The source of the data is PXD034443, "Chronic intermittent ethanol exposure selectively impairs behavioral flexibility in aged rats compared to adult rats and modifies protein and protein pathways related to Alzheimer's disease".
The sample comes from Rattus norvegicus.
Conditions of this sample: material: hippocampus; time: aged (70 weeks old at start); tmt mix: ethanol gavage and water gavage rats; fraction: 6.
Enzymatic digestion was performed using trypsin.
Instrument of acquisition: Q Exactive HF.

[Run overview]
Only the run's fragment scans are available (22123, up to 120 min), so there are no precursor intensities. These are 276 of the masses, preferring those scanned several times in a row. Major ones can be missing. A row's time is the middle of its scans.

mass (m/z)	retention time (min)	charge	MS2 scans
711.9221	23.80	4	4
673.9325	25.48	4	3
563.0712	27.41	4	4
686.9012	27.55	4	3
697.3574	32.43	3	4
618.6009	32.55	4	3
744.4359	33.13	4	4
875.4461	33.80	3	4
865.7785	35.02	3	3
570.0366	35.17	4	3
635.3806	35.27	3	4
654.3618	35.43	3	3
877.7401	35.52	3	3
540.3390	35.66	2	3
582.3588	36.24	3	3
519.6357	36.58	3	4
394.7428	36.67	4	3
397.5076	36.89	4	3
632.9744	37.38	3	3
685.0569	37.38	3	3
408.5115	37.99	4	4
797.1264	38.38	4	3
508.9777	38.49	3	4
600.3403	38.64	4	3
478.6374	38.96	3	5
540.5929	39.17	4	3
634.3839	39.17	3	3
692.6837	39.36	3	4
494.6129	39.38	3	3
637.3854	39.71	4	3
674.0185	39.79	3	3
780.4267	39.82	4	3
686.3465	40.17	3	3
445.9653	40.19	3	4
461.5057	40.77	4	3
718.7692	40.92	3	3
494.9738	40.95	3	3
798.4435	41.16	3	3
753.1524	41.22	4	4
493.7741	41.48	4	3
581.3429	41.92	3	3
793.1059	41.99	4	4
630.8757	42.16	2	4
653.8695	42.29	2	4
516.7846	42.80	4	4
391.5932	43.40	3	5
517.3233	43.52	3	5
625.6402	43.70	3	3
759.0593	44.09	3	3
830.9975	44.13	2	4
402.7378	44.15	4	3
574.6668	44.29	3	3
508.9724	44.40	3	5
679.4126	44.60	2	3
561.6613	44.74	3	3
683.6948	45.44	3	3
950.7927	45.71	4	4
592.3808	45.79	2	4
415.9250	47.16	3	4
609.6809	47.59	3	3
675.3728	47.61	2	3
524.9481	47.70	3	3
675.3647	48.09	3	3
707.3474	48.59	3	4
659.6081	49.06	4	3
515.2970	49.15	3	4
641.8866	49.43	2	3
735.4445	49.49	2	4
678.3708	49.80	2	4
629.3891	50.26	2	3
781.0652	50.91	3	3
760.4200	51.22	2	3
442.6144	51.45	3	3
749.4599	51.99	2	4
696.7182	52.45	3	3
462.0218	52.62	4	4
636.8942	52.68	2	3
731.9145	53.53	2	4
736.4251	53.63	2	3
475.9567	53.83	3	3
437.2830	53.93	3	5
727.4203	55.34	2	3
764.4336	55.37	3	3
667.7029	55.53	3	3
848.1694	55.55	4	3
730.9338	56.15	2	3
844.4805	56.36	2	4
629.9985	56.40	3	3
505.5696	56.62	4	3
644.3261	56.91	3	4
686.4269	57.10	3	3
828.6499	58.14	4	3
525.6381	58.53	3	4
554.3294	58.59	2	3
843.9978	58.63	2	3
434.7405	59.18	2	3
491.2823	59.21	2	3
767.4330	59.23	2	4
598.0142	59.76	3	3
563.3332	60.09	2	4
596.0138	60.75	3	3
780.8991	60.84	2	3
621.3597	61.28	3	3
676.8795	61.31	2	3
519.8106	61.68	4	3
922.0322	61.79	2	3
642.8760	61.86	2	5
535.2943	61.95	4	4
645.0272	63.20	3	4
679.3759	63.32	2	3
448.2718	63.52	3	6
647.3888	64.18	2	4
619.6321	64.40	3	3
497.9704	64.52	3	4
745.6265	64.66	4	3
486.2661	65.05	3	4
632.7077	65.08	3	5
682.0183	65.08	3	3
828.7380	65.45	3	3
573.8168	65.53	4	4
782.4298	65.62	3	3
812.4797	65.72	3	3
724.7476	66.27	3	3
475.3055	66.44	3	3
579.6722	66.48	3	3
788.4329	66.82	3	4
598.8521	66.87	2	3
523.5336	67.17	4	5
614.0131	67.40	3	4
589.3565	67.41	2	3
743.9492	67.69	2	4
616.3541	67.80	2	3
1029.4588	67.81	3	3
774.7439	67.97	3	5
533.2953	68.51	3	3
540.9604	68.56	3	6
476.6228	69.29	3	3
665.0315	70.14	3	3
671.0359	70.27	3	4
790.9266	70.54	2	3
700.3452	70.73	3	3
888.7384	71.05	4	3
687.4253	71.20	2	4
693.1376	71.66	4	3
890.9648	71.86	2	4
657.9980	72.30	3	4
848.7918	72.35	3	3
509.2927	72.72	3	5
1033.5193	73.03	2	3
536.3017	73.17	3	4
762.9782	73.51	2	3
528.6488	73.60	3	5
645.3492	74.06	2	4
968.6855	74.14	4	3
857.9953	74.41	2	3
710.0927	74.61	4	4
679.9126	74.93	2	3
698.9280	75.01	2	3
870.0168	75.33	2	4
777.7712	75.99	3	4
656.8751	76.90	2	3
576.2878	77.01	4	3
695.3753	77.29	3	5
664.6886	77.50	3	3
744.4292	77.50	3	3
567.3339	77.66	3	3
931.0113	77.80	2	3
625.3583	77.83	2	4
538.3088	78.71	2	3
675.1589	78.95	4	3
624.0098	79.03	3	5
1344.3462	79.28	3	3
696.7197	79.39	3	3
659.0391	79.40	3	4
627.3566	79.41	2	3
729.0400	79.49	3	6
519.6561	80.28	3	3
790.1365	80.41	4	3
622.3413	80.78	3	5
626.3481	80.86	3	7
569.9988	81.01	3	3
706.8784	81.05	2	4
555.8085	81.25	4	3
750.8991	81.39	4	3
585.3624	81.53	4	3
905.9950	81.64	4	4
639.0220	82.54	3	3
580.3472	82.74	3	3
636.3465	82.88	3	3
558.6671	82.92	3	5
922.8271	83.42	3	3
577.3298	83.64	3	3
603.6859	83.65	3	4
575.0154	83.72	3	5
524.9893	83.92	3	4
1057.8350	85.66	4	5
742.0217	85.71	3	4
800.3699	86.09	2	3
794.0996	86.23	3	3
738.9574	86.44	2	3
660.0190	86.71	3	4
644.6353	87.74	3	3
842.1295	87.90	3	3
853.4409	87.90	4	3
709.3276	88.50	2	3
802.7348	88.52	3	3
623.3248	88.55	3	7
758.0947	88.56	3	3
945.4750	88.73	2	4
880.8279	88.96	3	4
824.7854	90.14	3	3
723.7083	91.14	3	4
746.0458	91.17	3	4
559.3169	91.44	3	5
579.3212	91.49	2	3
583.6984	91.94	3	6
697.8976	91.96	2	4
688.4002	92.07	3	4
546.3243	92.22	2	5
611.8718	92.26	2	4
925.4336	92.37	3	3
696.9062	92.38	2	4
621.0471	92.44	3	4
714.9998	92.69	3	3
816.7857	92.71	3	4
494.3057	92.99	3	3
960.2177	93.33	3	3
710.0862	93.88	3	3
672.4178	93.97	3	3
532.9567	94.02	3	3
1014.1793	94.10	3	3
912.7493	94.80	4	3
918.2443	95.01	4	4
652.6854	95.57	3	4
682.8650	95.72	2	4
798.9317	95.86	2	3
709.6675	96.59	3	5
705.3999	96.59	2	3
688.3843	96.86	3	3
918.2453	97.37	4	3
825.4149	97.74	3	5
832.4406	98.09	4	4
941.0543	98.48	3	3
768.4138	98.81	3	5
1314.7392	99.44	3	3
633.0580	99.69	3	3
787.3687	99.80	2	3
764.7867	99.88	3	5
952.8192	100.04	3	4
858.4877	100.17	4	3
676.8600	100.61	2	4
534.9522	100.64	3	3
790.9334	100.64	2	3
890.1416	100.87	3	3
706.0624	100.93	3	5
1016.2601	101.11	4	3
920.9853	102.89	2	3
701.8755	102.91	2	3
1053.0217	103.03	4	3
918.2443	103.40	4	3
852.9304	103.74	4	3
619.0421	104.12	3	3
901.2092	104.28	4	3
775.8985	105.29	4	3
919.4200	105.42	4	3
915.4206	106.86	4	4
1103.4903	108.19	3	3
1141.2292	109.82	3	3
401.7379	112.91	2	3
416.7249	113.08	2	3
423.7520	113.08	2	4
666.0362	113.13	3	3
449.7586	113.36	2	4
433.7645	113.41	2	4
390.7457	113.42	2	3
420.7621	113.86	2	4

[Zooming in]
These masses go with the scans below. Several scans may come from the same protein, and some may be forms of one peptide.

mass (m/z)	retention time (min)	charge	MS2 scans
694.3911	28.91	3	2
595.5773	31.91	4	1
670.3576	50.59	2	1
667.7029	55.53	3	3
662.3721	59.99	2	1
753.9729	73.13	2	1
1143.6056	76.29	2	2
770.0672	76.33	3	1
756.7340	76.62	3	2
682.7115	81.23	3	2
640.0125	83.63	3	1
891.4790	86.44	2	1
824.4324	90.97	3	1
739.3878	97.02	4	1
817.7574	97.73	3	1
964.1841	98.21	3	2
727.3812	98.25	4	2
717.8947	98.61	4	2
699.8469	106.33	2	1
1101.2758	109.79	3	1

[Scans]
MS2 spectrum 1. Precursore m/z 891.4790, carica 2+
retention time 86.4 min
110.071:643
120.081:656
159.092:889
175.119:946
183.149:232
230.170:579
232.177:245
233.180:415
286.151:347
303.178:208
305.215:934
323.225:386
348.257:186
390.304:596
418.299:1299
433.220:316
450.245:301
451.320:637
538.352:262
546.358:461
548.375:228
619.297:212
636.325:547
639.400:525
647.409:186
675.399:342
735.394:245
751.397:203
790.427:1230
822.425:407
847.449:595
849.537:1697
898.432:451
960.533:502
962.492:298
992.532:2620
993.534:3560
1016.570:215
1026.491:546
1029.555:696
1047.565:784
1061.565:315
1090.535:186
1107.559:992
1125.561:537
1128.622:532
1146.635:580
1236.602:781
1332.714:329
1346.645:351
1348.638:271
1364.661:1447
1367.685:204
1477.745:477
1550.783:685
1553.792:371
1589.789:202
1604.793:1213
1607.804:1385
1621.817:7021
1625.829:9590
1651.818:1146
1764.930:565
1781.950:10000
Top hit: [TMTpro]-LQEDGLSVWFQR, near certain
Interpreted peaks:
175.119 y1
303.178 y2
450.245 y3
636.325 y4
735.394 y5
822.425 y6
992.532 y8
1107.559 y9
1236.602 y10
1364.661 y11
418.299 b1
546.358 b2
675.399 b3
790.427 b4
847.449 b5
960.533 b6
1047.565 b7
1146.635 b8
1332.714 b9
286.151 y2-NH3
433.220 y3-NH3
619.297 y4-NH3
1090.535 y9-NH3
1346.645 y11-H2O
1029.555 b7-H2O
1128.622 b8-H2O
390.304 a1
647.409 a3
1781.950 precursor
120.081 Imm-F
159.092 Imm-W
305.215 whole tag

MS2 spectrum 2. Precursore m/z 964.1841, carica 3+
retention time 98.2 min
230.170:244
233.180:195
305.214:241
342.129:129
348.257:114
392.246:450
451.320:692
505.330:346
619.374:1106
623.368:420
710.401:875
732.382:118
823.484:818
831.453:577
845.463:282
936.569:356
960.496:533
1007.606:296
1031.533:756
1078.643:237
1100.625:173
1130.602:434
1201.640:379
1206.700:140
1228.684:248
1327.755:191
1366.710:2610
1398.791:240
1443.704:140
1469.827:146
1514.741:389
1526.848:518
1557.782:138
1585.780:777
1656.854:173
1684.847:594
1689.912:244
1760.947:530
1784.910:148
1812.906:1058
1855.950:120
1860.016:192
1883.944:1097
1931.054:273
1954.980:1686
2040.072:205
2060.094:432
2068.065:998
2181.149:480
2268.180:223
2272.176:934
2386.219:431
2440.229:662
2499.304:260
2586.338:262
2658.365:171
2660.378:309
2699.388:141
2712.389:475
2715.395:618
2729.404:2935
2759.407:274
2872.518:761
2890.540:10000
Top hit: not identified

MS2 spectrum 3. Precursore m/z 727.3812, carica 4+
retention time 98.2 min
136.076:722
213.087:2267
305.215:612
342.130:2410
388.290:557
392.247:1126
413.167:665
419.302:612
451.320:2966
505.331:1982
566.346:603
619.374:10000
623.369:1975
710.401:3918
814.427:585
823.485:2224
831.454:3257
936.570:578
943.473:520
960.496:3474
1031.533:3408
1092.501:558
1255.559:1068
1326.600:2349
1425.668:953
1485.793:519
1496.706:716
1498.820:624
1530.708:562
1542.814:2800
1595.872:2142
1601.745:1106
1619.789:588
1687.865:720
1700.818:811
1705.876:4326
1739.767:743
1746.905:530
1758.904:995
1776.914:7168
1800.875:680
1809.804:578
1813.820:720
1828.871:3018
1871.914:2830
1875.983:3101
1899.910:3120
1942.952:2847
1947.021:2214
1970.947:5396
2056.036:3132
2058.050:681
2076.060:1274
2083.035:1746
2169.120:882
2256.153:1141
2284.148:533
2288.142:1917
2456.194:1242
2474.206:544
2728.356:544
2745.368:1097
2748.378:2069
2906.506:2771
Top hit: not identified

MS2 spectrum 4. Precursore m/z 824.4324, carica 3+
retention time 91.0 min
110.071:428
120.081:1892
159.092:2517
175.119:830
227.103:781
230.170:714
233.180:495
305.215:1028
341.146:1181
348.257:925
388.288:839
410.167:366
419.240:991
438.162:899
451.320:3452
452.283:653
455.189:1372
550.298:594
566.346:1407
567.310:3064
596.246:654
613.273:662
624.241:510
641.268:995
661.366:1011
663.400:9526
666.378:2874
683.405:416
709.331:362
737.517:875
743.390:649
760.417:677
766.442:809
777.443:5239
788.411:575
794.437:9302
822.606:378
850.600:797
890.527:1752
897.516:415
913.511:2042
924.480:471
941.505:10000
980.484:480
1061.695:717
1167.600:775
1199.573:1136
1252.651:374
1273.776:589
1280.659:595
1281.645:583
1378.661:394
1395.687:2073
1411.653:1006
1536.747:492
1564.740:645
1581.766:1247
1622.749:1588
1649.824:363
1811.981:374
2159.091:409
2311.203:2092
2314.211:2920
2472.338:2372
Top hit: [TMTpro]-FDVQFPENNWINPDK[TMTpro], near certain
Interpreted peaks:
451.320 y1
566.346 y2
663.400 y3
777.443 y4
890.527 y5
452.283 b1
567.310 b2
666.378 b3
794.437 b4
941.505 b5
1167.600 b7
1281.645 b8
1395.687 b9
1581.766 b10
760.417 y4-NH3
924.480 b5-NH3
1378.661 b9-NH3
1564.740 b10-NH3
766.442 a4
913.511 a5
227.103 int(PE)
341.146 int(PEN)
455.189 int(PENN)
641.268 int(PENNW)
120.081 Imm-F
159.092 Imm-W
305.215 whole tag

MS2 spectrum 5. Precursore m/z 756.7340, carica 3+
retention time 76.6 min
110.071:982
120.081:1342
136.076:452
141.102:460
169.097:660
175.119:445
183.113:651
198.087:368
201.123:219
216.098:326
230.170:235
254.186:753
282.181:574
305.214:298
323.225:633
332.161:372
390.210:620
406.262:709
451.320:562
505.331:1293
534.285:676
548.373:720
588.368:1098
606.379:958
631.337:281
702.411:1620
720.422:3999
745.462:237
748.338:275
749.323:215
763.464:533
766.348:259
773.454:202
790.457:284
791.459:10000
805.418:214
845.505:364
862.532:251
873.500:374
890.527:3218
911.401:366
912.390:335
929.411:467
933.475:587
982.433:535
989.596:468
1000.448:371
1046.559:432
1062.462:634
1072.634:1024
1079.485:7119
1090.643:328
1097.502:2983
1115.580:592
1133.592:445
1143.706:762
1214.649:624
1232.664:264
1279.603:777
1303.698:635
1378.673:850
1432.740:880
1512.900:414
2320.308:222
Top hit: not identified

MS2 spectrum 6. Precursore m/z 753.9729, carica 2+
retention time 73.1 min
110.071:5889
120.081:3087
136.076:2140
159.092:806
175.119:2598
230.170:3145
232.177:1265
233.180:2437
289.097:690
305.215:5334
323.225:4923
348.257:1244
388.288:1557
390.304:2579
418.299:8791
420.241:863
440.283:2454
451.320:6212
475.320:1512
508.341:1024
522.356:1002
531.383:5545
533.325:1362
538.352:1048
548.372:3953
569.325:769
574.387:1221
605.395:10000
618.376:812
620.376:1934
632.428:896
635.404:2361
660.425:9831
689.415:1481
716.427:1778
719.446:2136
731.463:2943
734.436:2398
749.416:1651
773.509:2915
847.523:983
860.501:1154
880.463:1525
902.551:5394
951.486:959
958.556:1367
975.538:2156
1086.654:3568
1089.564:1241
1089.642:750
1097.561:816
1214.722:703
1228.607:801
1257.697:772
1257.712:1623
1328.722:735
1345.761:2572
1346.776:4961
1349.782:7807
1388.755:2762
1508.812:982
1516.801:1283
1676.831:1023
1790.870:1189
Top hit: [TMTpro]-LLEIEPGK[TMTpro], near certain
Interpreted peaks:
451.320 y1
508.341 y2
605.395 y3
734.436 y4
847.523 y5
1089.642 y7
418.299 b1
531.383 b2
660.425 b3
773.509 b4
902.551 b5
716.427 y4-H2O
958.556 y6-H2O
390.304 a1
632.428 a3
305.215 whole tag

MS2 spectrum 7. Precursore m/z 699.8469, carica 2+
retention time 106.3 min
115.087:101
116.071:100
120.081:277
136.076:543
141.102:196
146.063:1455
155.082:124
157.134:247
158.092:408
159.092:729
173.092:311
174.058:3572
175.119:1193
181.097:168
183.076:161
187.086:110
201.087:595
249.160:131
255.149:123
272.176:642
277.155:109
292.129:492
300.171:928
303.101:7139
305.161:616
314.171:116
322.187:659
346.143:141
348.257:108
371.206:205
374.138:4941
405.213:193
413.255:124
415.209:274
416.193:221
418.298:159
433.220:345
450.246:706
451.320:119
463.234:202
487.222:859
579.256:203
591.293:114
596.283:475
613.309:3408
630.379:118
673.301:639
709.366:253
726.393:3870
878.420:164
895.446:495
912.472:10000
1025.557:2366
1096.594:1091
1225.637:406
Top hit: [Acetyl]-MEAIWIYQFR, near certain
Interpreted peaks:
175.119 y1
322.187 y2
450.246 y3
613.309 y4
726.393 y5
912.472 y6
1025.557 y7
1096.594 y8
1225.637 y9
174.058 b1
303.101 b2
374.138 b3
487.222 b4
673.301 b5
158.092 y1-NH3
305.161 y2-NH3
433.220 y3-NH3
596.283 y4-NH3
709.366 y5-NH3
895.446 y6-NH3
146.063 a1
346.143 a3
173.092 int(EA-CO)
183.076 int(EA-H2O)
201.087 int(EA)
249.160 int(IY-CO)
272.176 int(IW-CO)
277.155 int(IY)
292.129 int(YQ)
300.171 int(IW)
314.171 int(EAI)
371.206 int(AIW)
405.213 int(IYQ)
413.255 int(IWI)
463.234 int(WIY)
591.293 int(WIYQ)
120.081 Imm-F
136.076 Imm-Y
159.092 Imm-W

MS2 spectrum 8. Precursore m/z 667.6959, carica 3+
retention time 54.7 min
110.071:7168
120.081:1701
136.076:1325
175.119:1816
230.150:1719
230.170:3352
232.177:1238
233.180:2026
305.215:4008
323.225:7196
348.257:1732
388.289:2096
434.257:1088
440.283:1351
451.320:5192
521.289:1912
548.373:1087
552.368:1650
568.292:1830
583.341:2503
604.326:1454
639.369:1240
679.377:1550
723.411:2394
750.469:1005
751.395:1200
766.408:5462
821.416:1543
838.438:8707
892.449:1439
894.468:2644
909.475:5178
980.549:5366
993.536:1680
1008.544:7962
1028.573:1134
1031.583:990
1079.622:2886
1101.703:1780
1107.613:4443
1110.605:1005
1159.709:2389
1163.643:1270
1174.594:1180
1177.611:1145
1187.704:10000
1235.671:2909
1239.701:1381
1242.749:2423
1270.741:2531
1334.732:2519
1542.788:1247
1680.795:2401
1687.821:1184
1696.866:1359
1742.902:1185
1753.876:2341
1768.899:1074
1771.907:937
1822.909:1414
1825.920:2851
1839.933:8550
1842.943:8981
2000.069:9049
Top hit: [TMTpro]-RFDDAVVQSD[Dehydrated]MK[TMTpro], very likely
Interpreted peaks:
451.320 y1
679.377 y3
766.408 y4
894.468 y5
993.536 y6
1163.643 y8
723.411 b3
838.438 b4
909.475 b5
1008.544 b6
1107.613 b7
1235.671 b8
821.416 b4-NH3
892.449 b5-NH3
980.549 a6
1079.622 a7
120.081 Imm-F
305.215 whole tag

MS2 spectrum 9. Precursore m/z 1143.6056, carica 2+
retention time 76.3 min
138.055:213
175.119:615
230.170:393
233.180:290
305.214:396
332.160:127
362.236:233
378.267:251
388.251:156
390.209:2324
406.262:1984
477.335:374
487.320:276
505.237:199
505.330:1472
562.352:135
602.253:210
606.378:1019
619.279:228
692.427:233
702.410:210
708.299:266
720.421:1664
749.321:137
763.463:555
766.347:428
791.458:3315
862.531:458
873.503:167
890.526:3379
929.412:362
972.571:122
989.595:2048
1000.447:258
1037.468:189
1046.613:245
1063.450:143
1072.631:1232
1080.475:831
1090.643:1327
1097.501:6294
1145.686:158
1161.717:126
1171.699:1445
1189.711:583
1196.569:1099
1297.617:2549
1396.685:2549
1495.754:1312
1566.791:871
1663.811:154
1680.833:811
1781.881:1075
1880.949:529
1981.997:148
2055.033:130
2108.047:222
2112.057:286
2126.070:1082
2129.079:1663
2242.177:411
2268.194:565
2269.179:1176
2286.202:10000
Top hit: [TMTpro]-TVTNAVVTVPAYFNDSQR, near certain
Interpreted peaks:
175.119 y1
390.209 y3
505.237 y4
619.279 y5
766.347 y6
929.412 y7
1000.447 y8
1097.501 y9
1196.569 y10
1297.617 y11
1396.685 y12
1495.754 y13
1566.791 y14
1680.833 y15
1781.881 y16
1880.949 y17
406.262 b1
505.330 b2
606.378 b3
720.421 b4
791.458 b5
890.526 b6
989.595 b7
1090.643 b8
1189.711 b9
602.253 y5-NH3
749.321 y6-NH3
1080.475 y9-NH3
1663.811 y15-NH3
487.320 b2-H2O
702.410 b4-H2O
873.503 b6-NH3
972.571 b7-NH3
1072.631 b8-H2O
1171.699 b9-H2O
378.267 a1
477.335 a2
692.427 a4
763.463 a5
862.531 a6
1161.717 a9
2286.202 precursor
332.160 int(PAY)
708.299 int(PAYFND)
305.214 whole tag

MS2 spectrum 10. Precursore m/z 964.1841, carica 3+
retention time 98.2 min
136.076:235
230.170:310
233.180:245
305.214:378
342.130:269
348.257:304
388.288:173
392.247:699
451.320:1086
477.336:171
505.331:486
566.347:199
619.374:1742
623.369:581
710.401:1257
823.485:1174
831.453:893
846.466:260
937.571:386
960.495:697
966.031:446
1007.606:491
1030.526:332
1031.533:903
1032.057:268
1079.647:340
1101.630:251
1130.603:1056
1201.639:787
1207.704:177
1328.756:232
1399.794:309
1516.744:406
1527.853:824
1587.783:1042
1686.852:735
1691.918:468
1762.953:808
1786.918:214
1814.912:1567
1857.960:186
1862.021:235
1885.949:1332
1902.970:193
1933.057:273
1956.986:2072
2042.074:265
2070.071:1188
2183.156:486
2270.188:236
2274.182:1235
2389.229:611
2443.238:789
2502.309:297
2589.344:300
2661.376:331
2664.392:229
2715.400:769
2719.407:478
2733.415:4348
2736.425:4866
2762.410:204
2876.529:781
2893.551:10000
Top hit: no confident match

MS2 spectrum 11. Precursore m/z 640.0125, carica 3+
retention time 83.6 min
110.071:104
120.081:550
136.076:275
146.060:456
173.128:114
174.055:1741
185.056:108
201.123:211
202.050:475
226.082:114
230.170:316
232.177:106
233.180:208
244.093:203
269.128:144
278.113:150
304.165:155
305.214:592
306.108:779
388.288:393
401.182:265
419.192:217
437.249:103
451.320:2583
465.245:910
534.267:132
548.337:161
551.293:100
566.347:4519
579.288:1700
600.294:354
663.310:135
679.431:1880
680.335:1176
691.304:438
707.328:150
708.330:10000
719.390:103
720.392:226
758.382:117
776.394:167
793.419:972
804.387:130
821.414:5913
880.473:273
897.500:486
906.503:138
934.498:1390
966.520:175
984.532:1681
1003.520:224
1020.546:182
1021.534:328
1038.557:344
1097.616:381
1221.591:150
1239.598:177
Top hit: [TMTpro]-C[Carbamidomethyl]NEIISW[Dioxidation]LDK[TMTpro], very likely
Interpreted peaks:
451.320 y1
566.347 y2
679.431 y3
897.500 y4
984.532 y5
1097.616 y6
465.245 b1
579.288 b2
708.330 b3
821.414 b4
934.498 b5
1021.534 b6
1239.598 b7
548.337 y2-H2O
880.473 y4-NH3
966.520 y5-H2O
691.304 b3-NH3
804.387 b4-NH3
1003.520 b6-H2O
1221.591 b7-H2O
437.249 a1
551.293 a2
680.335 a3
793.419 a4
906.503 a5
173.128 int(IS-CO)
201.123 int(IS)
226.082 int(NE-H2O)
244.093 int(NE)
278.113 int(SW[Dioxidation]-CO)
306.108 int(SW[Dioxidation])
401.182 int(ISW[Dioxidation]-H2O)
419.192 int(ISW[Dioxidation])
305.214 whole tag

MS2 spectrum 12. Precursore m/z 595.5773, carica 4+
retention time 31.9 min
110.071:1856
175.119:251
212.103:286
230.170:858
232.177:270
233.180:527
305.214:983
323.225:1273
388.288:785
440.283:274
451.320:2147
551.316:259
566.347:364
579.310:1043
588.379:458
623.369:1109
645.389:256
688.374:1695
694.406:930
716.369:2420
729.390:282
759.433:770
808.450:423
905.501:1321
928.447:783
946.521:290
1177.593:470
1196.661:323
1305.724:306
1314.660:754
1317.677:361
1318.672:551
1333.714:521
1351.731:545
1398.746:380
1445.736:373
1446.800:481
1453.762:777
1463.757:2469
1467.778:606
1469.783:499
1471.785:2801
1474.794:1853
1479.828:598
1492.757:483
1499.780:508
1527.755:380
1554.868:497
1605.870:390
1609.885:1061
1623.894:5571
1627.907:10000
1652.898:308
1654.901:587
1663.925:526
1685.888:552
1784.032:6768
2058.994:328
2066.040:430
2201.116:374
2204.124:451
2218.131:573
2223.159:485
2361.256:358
Top hit: [TMTpro]-E[Dehydrated]YHPDK[TMTpro]NPNAGDK[TMTpro], very likely
Interpreted peaks:
451.320 y1
566.347 y2
623.369 y3
694.406 y4
808.450 y5
905.501 y6
1663.925 y10
579.310 b2
716.369 b3
928.447 b5
1474.794 b7
1685.888 b9
729.390 b7-NH3++
551.316 a2
688.374 a3
1446.800 a7
645.389 int(PDK[TMTpro])
759.433 int(PDK[TMTpro]N)
110.071 Imm-H
305.214 whole tag

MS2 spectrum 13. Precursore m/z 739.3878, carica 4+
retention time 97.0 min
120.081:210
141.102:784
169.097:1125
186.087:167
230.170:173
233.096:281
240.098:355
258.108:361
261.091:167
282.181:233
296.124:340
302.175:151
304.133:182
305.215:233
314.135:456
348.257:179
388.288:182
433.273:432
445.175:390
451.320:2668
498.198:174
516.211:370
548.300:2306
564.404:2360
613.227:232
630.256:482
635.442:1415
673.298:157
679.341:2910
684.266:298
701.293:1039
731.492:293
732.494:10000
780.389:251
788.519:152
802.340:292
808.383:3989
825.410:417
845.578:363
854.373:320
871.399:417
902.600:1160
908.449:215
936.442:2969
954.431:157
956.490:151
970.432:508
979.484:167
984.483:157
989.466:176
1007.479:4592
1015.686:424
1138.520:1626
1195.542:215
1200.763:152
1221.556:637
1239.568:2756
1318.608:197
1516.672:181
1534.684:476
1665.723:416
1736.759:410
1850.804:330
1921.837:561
Top hit: [TMTpro]-QDMEQAMTPSEMANALGLPALK[TMTpro], near certain
Interpreted peaks:
451.320 y1
564.404 y2
635.442 y3
732.494 y4
845.578 y5
902.600 y6
1015.686 y7
1200.763 y9
433.273 b1
548.300 b2
679.341 b3
808.383 b4
936.442 b5
1007.479 b6
1138.520 b7
1239.568 b8
989.466 b6-H2O
1221.556 b8-H2O
1318.608 b9-H2O
1534.684 b11-H2O
1665.723 b12-H2O
1736.759 b13-H2O
1850.804 b14-H2O
1921.837 b15-H2O
780.389 a4
908.449 a5
979.484 a6
141.102 int(PA-CO)
169.097 int(PA)
186.087 int(AN)
233.096 int(MT)
240.098 int(EQ-H2O)
258.108 int(EQ)
261.091 int(ME)
282.181 int(LPA)
296.124 int(PSE-H2O)
304.133 int(AMT)
314.135 int(PSE)
445.175 int(PSEM)
516.211 int(PSEMA)
630.256 int(PSEMAN)
305.215 whole tag

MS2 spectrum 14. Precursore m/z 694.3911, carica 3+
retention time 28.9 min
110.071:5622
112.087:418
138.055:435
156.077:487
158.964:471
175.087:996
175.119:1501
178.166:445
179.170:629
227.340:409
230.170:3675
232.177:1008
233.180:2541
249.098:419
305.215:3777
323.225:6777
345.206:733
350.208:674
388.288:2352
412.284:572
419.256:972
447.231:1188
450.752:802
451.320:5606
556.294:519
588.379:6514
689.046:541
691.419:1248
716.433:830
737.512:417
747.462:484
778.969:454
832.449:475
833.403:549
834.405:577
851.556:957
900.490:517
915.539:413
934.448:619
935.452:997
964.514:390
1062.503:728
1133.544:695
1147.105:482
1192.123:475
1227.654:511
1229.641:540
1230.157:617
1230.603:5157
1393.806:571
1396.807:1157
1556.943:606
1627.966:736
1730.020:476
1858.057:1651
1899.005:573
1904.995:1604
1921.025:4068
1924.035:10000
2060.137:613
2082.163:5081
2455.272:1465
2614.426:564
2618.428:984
Top hit: [TMTpro]-NK[TMTpro]PAQTSGLEQGSR, very likely
Interpreted peaks:
175.119 y1
447.231 y4
833.403 y8
934.448 y9
1062.503 y10
1133.544 y11
1230.603 y12
419.256 b1
851.556 b2
112.087 Imm-R-NH3
305.215 whole tag
834.405 y8 13C

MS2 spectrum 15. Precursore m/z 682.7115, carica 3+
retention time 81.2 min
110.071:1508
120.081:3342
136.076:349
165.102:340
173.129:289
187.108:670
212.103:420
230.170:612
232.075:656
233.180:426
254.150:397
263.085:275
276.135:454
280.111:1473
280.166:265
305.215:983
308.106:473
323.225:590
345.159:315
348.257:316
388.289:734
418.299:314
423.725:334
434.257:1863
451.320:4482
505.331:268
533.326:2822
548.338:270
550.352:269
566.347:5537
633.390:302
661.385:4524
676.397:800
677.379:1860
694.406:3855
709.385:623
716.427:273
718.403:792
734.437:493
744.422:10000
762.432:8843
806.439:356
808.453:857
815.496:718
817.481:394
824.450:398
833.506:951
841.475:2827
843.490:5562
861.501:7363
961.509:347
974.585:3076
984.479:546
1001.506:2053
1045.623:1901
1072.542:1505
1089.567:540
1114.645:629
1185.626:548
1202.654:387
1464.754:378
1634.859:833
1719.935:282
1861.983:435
Top hit: [TMTpro]-EVQTVLAC[Carbamidomethyl]FQDK[TMTpro], near certain
Interpreted peaks:
451.320 y1
566.347 y2
694.406 y3
841.475 y4
1001.506 y5
1072.542 y6
1185.626 y7
434.257 b1
533.326 b2
661.385 b3
762.432 b4
861.501 b5
974.585 b6
1045.623 b7
548.338 y2-H2O
676.397 y3-H2O
677.379 y3-NH3
824.450 y4-NH3
984.479 y5-NH3
744.422 b4-H2O
843.490 b5-H2O
505.331 a2
633.390 a3
734.437 a4
833.506 a5
232.075 int(AC[Carbamidomethyl])
276.135 int(FQ)
280.111 int(C[Carbamidomethyl]F-CO)
308.106 int(C[Carbamidomethyl]F)
345.159 int(LAC[Carbamidomethyl])
120.081 Imm-F
305.215 whole tag

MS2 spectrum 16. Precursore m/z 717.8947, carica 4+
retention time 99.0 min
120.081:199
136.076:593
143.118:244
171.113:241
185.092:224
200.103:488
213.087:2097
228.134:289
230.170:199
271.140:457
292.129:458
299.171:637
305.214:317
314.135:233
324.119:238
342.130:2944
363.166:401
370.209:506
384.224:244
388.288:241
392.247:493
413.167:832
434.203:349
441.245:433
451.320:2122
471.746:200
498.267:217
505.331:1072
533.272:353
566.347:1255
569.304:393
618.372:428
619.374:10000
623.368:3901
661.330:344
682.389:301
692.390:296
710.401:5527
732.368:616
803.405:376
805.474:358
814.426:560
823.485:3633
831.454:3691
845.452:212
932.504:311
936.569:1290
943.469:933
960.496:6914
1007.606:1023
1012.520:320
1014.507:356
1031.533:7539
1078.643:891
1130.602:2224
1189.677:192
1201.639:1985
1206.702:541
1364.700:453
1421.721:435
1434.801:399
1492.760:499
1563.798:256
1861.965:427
Top hit: [TMTpro]-SINPDEAVAYGAAVQAAILSGDK[TMTpro], near certain
Interpreted peaks:
451.320 y1
566.347 y2
623.368 y3
710.401 y4
823.485 y5
936.569 y6
1007.606 y7
1078.643 y8
1206.702 y9
392.247 b1
505.331 b2
619.374 b3
831.454 b5
960.496 b6
1031.533 b7
1130.602 b8
1201.639 b9
1364.700 b10
1421.721 b11
1492.760 b12
1563.798 b13
1861.965 b16
692.390 y4-H2O
805.474 y5-H2O
1189.677 y9-NH3
814.426 b5-NH3
943.469 b6-NH3
1014.507 b7-NH3
932.504 a6
143.118 int(AV-CO)
171.113 int(AV)
185.092 int(PD-CO)
200.103 int(QA)
213.087 int(PD)
228.134 int(IN)
271.140 int(QAA)
292.129 int(AYG)
299.171 int(AVQ)
324.119 int(PDE-H2O)
342.130 int(PDE)
363.166 int(AYGA)
370.209 int(AAVQ)
384.224 int(QAAI)
413.167 int(PDEA)
136.076 Imm-Y
305.214 whole tag

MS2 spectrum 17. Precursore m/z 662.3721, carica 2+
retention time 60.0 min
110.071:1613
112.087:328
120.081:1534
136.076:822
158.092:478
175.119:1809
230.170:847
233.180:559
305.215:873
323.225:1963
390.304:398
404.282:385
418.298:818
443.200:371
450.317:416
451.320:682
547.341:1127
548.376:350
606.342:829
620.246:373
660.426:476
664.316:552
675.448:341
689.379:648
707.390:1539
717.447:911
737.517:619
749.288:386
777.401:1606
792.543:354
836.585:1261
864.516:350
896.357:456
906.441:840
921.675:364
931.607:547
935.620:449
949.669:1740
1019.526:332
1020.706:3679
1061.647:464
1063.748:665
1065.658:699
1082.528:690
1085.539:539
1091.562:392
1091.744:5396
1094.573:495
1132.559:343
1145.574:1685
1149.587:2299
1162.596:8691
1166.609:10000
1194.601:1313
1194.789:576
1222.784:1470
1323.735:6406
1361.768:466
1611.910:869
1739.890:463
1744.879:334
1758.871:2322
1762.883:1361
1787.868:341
Top hit: [TMTpro]-LEIGFNGNR, very likely
Interpreted peaks:
175.119 y1
664.316 y6
777.401 y7
906.441 y8
418.298 b1
547.341 b2
660.426 b3
717.447 b4
864.516 b5
158.092 y1-NH3
443.200 y4-NH3
390.304 a1
1323.735 precursor
112.087 Imm-R-NH3
120.081 Imm-F
305.215 whole tag

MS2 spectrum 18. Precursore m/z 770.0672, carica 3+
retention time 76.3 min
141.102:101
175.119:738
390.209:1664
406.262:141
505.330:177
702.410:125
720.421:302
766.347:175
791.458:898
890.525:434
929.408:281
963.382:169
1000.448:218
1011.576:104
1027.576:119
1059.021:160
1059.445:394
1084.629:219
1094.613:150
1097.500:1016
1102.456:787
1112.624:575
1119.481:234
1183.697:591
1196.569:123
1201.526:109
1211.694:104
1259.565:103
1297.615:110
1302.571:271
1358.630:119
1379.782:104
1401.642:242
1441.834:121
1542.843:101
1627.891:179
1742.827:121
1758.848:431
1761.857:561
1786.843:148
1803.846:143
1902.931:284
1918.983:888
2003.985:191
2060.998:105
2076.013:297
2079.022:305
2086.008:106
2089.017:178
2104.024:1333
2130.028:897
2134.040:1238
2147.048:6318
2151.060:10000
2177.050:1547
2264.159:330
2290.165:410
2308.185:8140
Top hit: unidentified

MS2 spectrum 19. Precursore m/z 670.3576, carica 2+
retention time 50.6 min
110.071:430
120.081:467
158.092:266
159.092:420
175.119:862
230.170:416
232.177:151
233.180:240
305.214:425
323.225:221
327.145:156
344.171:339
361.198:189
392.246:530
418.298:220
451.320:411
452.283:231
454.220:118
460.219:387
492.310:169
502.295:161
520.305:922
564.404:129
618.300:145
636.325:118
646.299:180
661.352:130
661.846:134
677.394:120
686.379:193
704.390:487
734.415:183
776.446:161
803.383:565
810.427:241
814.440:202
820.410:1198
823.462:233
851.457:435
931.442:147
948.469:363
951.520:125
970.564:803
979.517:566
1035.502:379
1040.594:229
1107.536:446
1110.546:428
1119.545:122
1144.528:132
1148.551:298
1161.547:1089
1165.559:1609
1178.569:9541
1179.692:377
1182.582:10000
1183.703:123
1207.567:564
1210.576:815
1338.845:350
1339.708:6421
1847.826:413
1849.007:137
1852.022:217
Top hit: [TMTpro]-SQPSFQWR, near certain
Interpreted peaks:
175.119 y1
361.198 y2
636.325 y4
820.410 y6
948.469 y7
392.246 b1
520.305 b2
704.390 b4
851.457 b5
979.517 b6
158.092 y1-NH3
344.171 y2-NH3
803.383 y6-NH3
931.442 y7-NH3
502.295 b2-H2O
686.379 b4-H2O
492.310 a2
823.462 a5
951.520 a6
661.352 precursor-H2O++
661.846 precursor-NH3++
1339.708 precursor
120.081 Imm-F
159.092 Imm-W
305.214 whole tag

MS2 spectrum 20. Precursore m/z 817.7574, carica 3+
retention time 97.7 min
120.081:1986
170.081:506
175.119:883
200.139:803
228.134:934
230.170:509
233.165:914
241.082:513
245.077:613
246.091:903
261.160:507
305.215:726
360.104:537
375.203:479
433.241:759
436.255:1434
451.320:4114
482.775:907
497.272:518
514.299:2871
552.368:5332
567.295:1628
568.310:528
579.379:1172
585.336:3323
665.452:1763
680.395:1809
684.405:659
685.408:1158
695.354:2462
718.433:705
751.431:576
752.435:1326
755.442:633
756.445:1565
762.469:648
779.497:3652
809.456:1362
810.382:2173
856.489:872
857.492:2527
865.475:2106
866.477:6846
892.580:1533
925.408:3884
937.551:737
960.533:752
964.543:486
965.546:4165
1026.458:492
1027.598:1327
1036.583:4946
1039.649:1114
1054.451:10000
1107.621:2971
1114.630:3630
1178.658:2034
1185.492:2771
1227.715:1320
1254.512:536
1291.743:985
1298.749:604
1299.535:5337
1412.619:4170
Top hit: [TMTpro]-MMQDDEMNIFINLTK[TMTpro], near certain
Interpreted peaks:
451.320 y1
552.368 y2
665.452 y3
779.497 y4
892.580 y5
1039.649 y6
436.255 b1
567.295 b2
695.354 b3
810.382 b4
925.408 b5
1054.451 b6
1185.492 b7
1299.535 b8
1412.619 b9
762.469 y4-NH3
1026.458 a6
200.139 int(NI-CO)
228.134 int(NI)
233.165 int(IF-CO)
245.077 int(DE)
246.091 int(MN)
261.160 int(IF)
360.104 int(DDE)
375.203 int(NIF)
120.081 Imm-F
305.215 whole tag

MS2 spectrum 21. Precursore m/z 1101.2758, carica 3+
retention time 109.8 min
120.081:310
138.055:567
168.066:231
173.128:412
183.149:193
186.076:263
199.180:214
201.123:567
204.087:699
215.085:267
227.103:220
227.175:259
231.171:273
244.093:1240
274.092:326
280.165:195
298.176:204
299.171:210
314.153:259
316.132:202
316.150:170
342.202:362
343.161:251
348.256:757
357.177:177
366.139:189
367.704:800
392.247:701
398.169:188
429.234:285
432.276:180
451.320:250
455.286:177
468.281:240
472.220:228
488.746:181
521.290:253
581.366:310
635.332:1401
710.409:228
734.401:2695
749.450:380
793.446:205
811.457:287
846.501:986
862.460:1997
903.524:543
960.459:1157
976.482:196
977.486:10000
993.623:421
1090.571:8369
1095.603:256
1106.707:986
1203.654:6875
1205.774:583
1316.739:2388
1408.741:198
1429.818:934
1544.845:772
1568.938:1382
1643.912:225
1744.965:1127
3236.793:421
Top hit: [TMTpro]-SENVQDLLLLDVTPLSLGIETAGGVMTVL, likely; or [TMTpro]-SENVQDLLLLDVTPLSLGEITAGGVMTVL, long shot
Interpreted peaks (best match):
231.171 y2
392.247 b1
521.290 b2
635.332 b3
734.401 b4
862.460 b5
977.486 b6
1090.571 b7
1203.654 b8
1316.739 b9
1429.818 b10
1544.845 b11
1643.912 b12
1744.965 b13
960.459 b6-NH3
1095.603 precursor-NH3+++
173.128 int(VT-CO)
199.180 int(LL-CO)
201.123 int(VT)
227.175 int(LL)
244.093 int(EN)
280.165 int(VTP-H2O)
298.176 int(VTP)
316.150 int(DVT)
342.202 int(DLL)
343.161 int(ENV)
357.177 int(QDL)
429.234 int(LDVT)
455.286 int(DLLL)
468.281 int(PLSLG)
581.366 int(PLSLGI)

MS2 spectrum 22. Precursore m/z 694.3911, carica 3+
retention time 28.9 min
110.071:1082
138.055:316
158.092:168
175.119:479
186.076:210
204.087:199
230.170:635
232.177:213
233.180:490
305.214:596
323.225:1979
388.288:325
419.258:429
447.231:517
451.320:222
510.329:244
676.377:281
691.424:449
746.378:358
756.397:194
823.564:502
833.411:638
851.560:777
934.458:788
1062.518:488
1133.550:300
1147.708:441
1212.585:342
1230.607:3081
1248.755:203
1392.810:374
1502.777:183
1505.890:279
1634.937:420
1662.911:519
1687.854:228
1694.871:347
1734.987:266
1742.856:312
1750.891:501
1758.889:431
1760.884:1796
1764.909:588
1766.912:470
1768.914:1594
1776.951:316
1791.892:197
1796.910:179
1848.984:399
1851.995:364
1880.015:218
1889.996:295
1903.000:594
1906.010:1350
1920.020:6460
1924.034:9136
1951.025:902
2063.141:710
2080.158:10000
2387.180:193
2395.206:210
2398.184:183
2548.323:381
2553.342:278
Same precursor as scan 14 and at about the same time. The peaks in common include scan 14's b2, y1, y4, y8, y9, y10, y11 and y12.
Top hit: [TMTpro]-NK[TMTpro]PAQTSGLEQGSR, near certain
Interpreted peaks:
175.119 y1
447.231 y4
746.378 y7
833.411 y8
934.458 y9
1062.518 y10
1133.550 y11
1230.607 y12
1662.911 y13
419.258 b1
851.560 b2
510.329 b4++
1147.708 b5
1248.755 b6
1392.810 b8
1505.890 b9
1634.937 b10
158.092 y1-NH3
823.564 a2
305.214 whole tag

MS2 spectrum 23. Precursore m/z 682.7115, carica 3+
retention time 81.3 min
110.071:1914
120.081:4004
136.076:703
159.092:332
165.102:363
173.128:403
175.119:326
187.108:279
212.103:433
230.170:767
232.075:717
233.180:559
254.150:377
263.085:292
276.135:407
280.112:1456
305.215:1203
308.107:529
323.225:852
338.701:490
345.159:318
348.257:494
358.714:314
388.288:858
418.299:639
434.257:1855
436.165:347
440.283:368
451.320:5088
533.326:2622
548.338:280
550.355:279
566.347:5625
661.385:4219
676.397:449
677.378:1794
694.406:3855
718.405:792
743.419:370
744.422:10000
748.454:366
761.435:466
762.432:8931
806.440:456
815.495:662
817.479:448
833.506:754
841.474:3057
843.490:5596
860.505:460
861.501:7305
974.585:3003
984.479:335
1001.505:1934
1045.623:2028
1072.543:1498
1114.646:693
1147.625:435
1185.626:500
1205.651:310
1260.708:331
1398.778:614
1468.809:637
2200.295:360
The same precursor as scan 15 and at about the same time. The peaks in common include scan 15's b7, y1, y2, y3, y4, y5, y6 and y7.
Top hit: [TMTpro]-EVQTVLAC[Carbamidomethyl]FQDK[TMTpro], near certain
Interpreted peaks:
451.320 y1
566.347 y2
694.406 y3
841.474 y4
1001.505 y5
1072.543 y6
1185.626 y7
434.257 b1
533.326 b2
661.385 b3
762.432 b4
861.501 b5
974.585 b6
1045.623 b7
1205.651 b8
548.338 y2-H2O
676.397 y3-H2O
677.378 y3-NH3
338.701 y3-H2O++
984.479 y5-NH3
744.422 b4-H2O
843.490 b5-H2O
833.506 a5
232.075 int(AC[Carbamidomethyl])
276.135 int(FQ)
280.112 int(C[Carbamidomethyl]F-CO)
308.107 int(C[Carbamidomethyl]F)
345.159 int(LAC[Carbamidomethyl])
436.165 int(C[Carbamidomethyl]FQ)
120.081 Imm-F
305.215 whole tag

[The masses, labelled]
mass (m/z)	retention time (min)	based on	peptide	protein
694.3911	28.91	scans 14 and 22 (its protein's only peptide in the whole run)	[TMTpro]-NK[TMTpro]PAQTSGLEQGSR	Ggcx (rests on one peptide)
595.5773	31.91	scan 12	[TMTpro]-E[Dehydrated]YHPDK[TMTpro]NPNAGDK[TMTpro]	Dnaja2
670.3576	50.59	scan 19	[TMTpro]-SQPSFQWR	Pde1b
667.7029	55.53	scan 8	[TMTpro]-RFDDAVVQSD[Dehydrated]MK[TMTpro]	Hspa8
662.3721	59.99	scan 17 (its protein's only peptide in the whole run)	[TMTpro]-LEIGFNGNR	Tm9sf3 (rests on one peptide)
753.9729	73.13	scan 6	[TMTpro]-LLEIEPGK[TMTpro]	Rab39a
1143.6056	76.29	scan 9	[TMTpro]-TVTNAVVTVPAYFNDSQR	Hspa8
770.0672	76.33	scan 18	no label	-
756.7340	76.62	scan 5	no label	-
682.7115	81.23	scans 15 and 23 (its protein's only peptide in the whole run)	[TMTpro]-EVQTVLAC[Carbamidomethyl]FQDK[TMTpro]	Pde8a (rests on one peptide)
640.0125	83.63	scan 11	[TMTpro]-C[Carbamidomethyl]NEIISW[Dioxidation]LDK[TMTpro]	Hspa8
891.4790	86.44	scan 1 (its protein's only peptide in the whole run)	[TMTpro]-LQEDGLSVWFQR	Plcd3 (rests on one peptide)
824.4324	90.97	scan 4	[TMTpro]-FDVQFPENNWINPDK[TMTpro]	Dnaja2
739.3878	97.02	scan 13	[TMTpro]-QDMEQAMTPSEMANALGLPALK[TMTpro]	Arl1
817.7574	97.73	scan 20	[TMTpro]-MMQDDEMNIFINLTK[TMTpro]	Pde1b
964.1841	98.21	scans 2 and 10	no label	-
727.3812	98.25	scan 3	no label	-
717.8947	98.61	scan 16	[TMTpro]-SINPDEAVAYGAAVQAAILSGDK[TMTpro]	Hspa8
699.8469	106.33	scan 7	[Acetyl]-MEAIWIYQFR	Rab39a
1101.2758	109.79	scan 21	[TMTpro]-SENVQDLLLLDVTPLSLGIETAGGVMTVL (uncertain)	Hspa8, if the peptide is right

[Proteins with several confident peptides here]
- Scans 4 and 12: 2 peptides of DnaJ homolog subfamily A member 2 (Dnaja2, O35824). These scans cover residues 34-46 and 333-347 of its 412 residues.
- Scans 6 and 7: 2 peptides of small monomeric GTPase (Rab39a, D3ZZP2). These scans cover residues 1-10 and 53-60 of its 217 residues.
- Scans 8, 9, 11 and 16: 4 peptides of Heat shock cognate 71 kDa protein (Hspa8, P63018). These scans cover residues 77-88, 138-155, 362-384 and 574-583 of its 646 residues. Scan 21 may belong here too.
- Scans 19 and 20: 2 peptides of Dual specificity calcium/calmodulin-dependent 3',5'-cyclic nucleotide phosphodiesterase 1B (Pde1b, Q01066). These scans cover residues 302-316 and 455-462 of its 535 residues.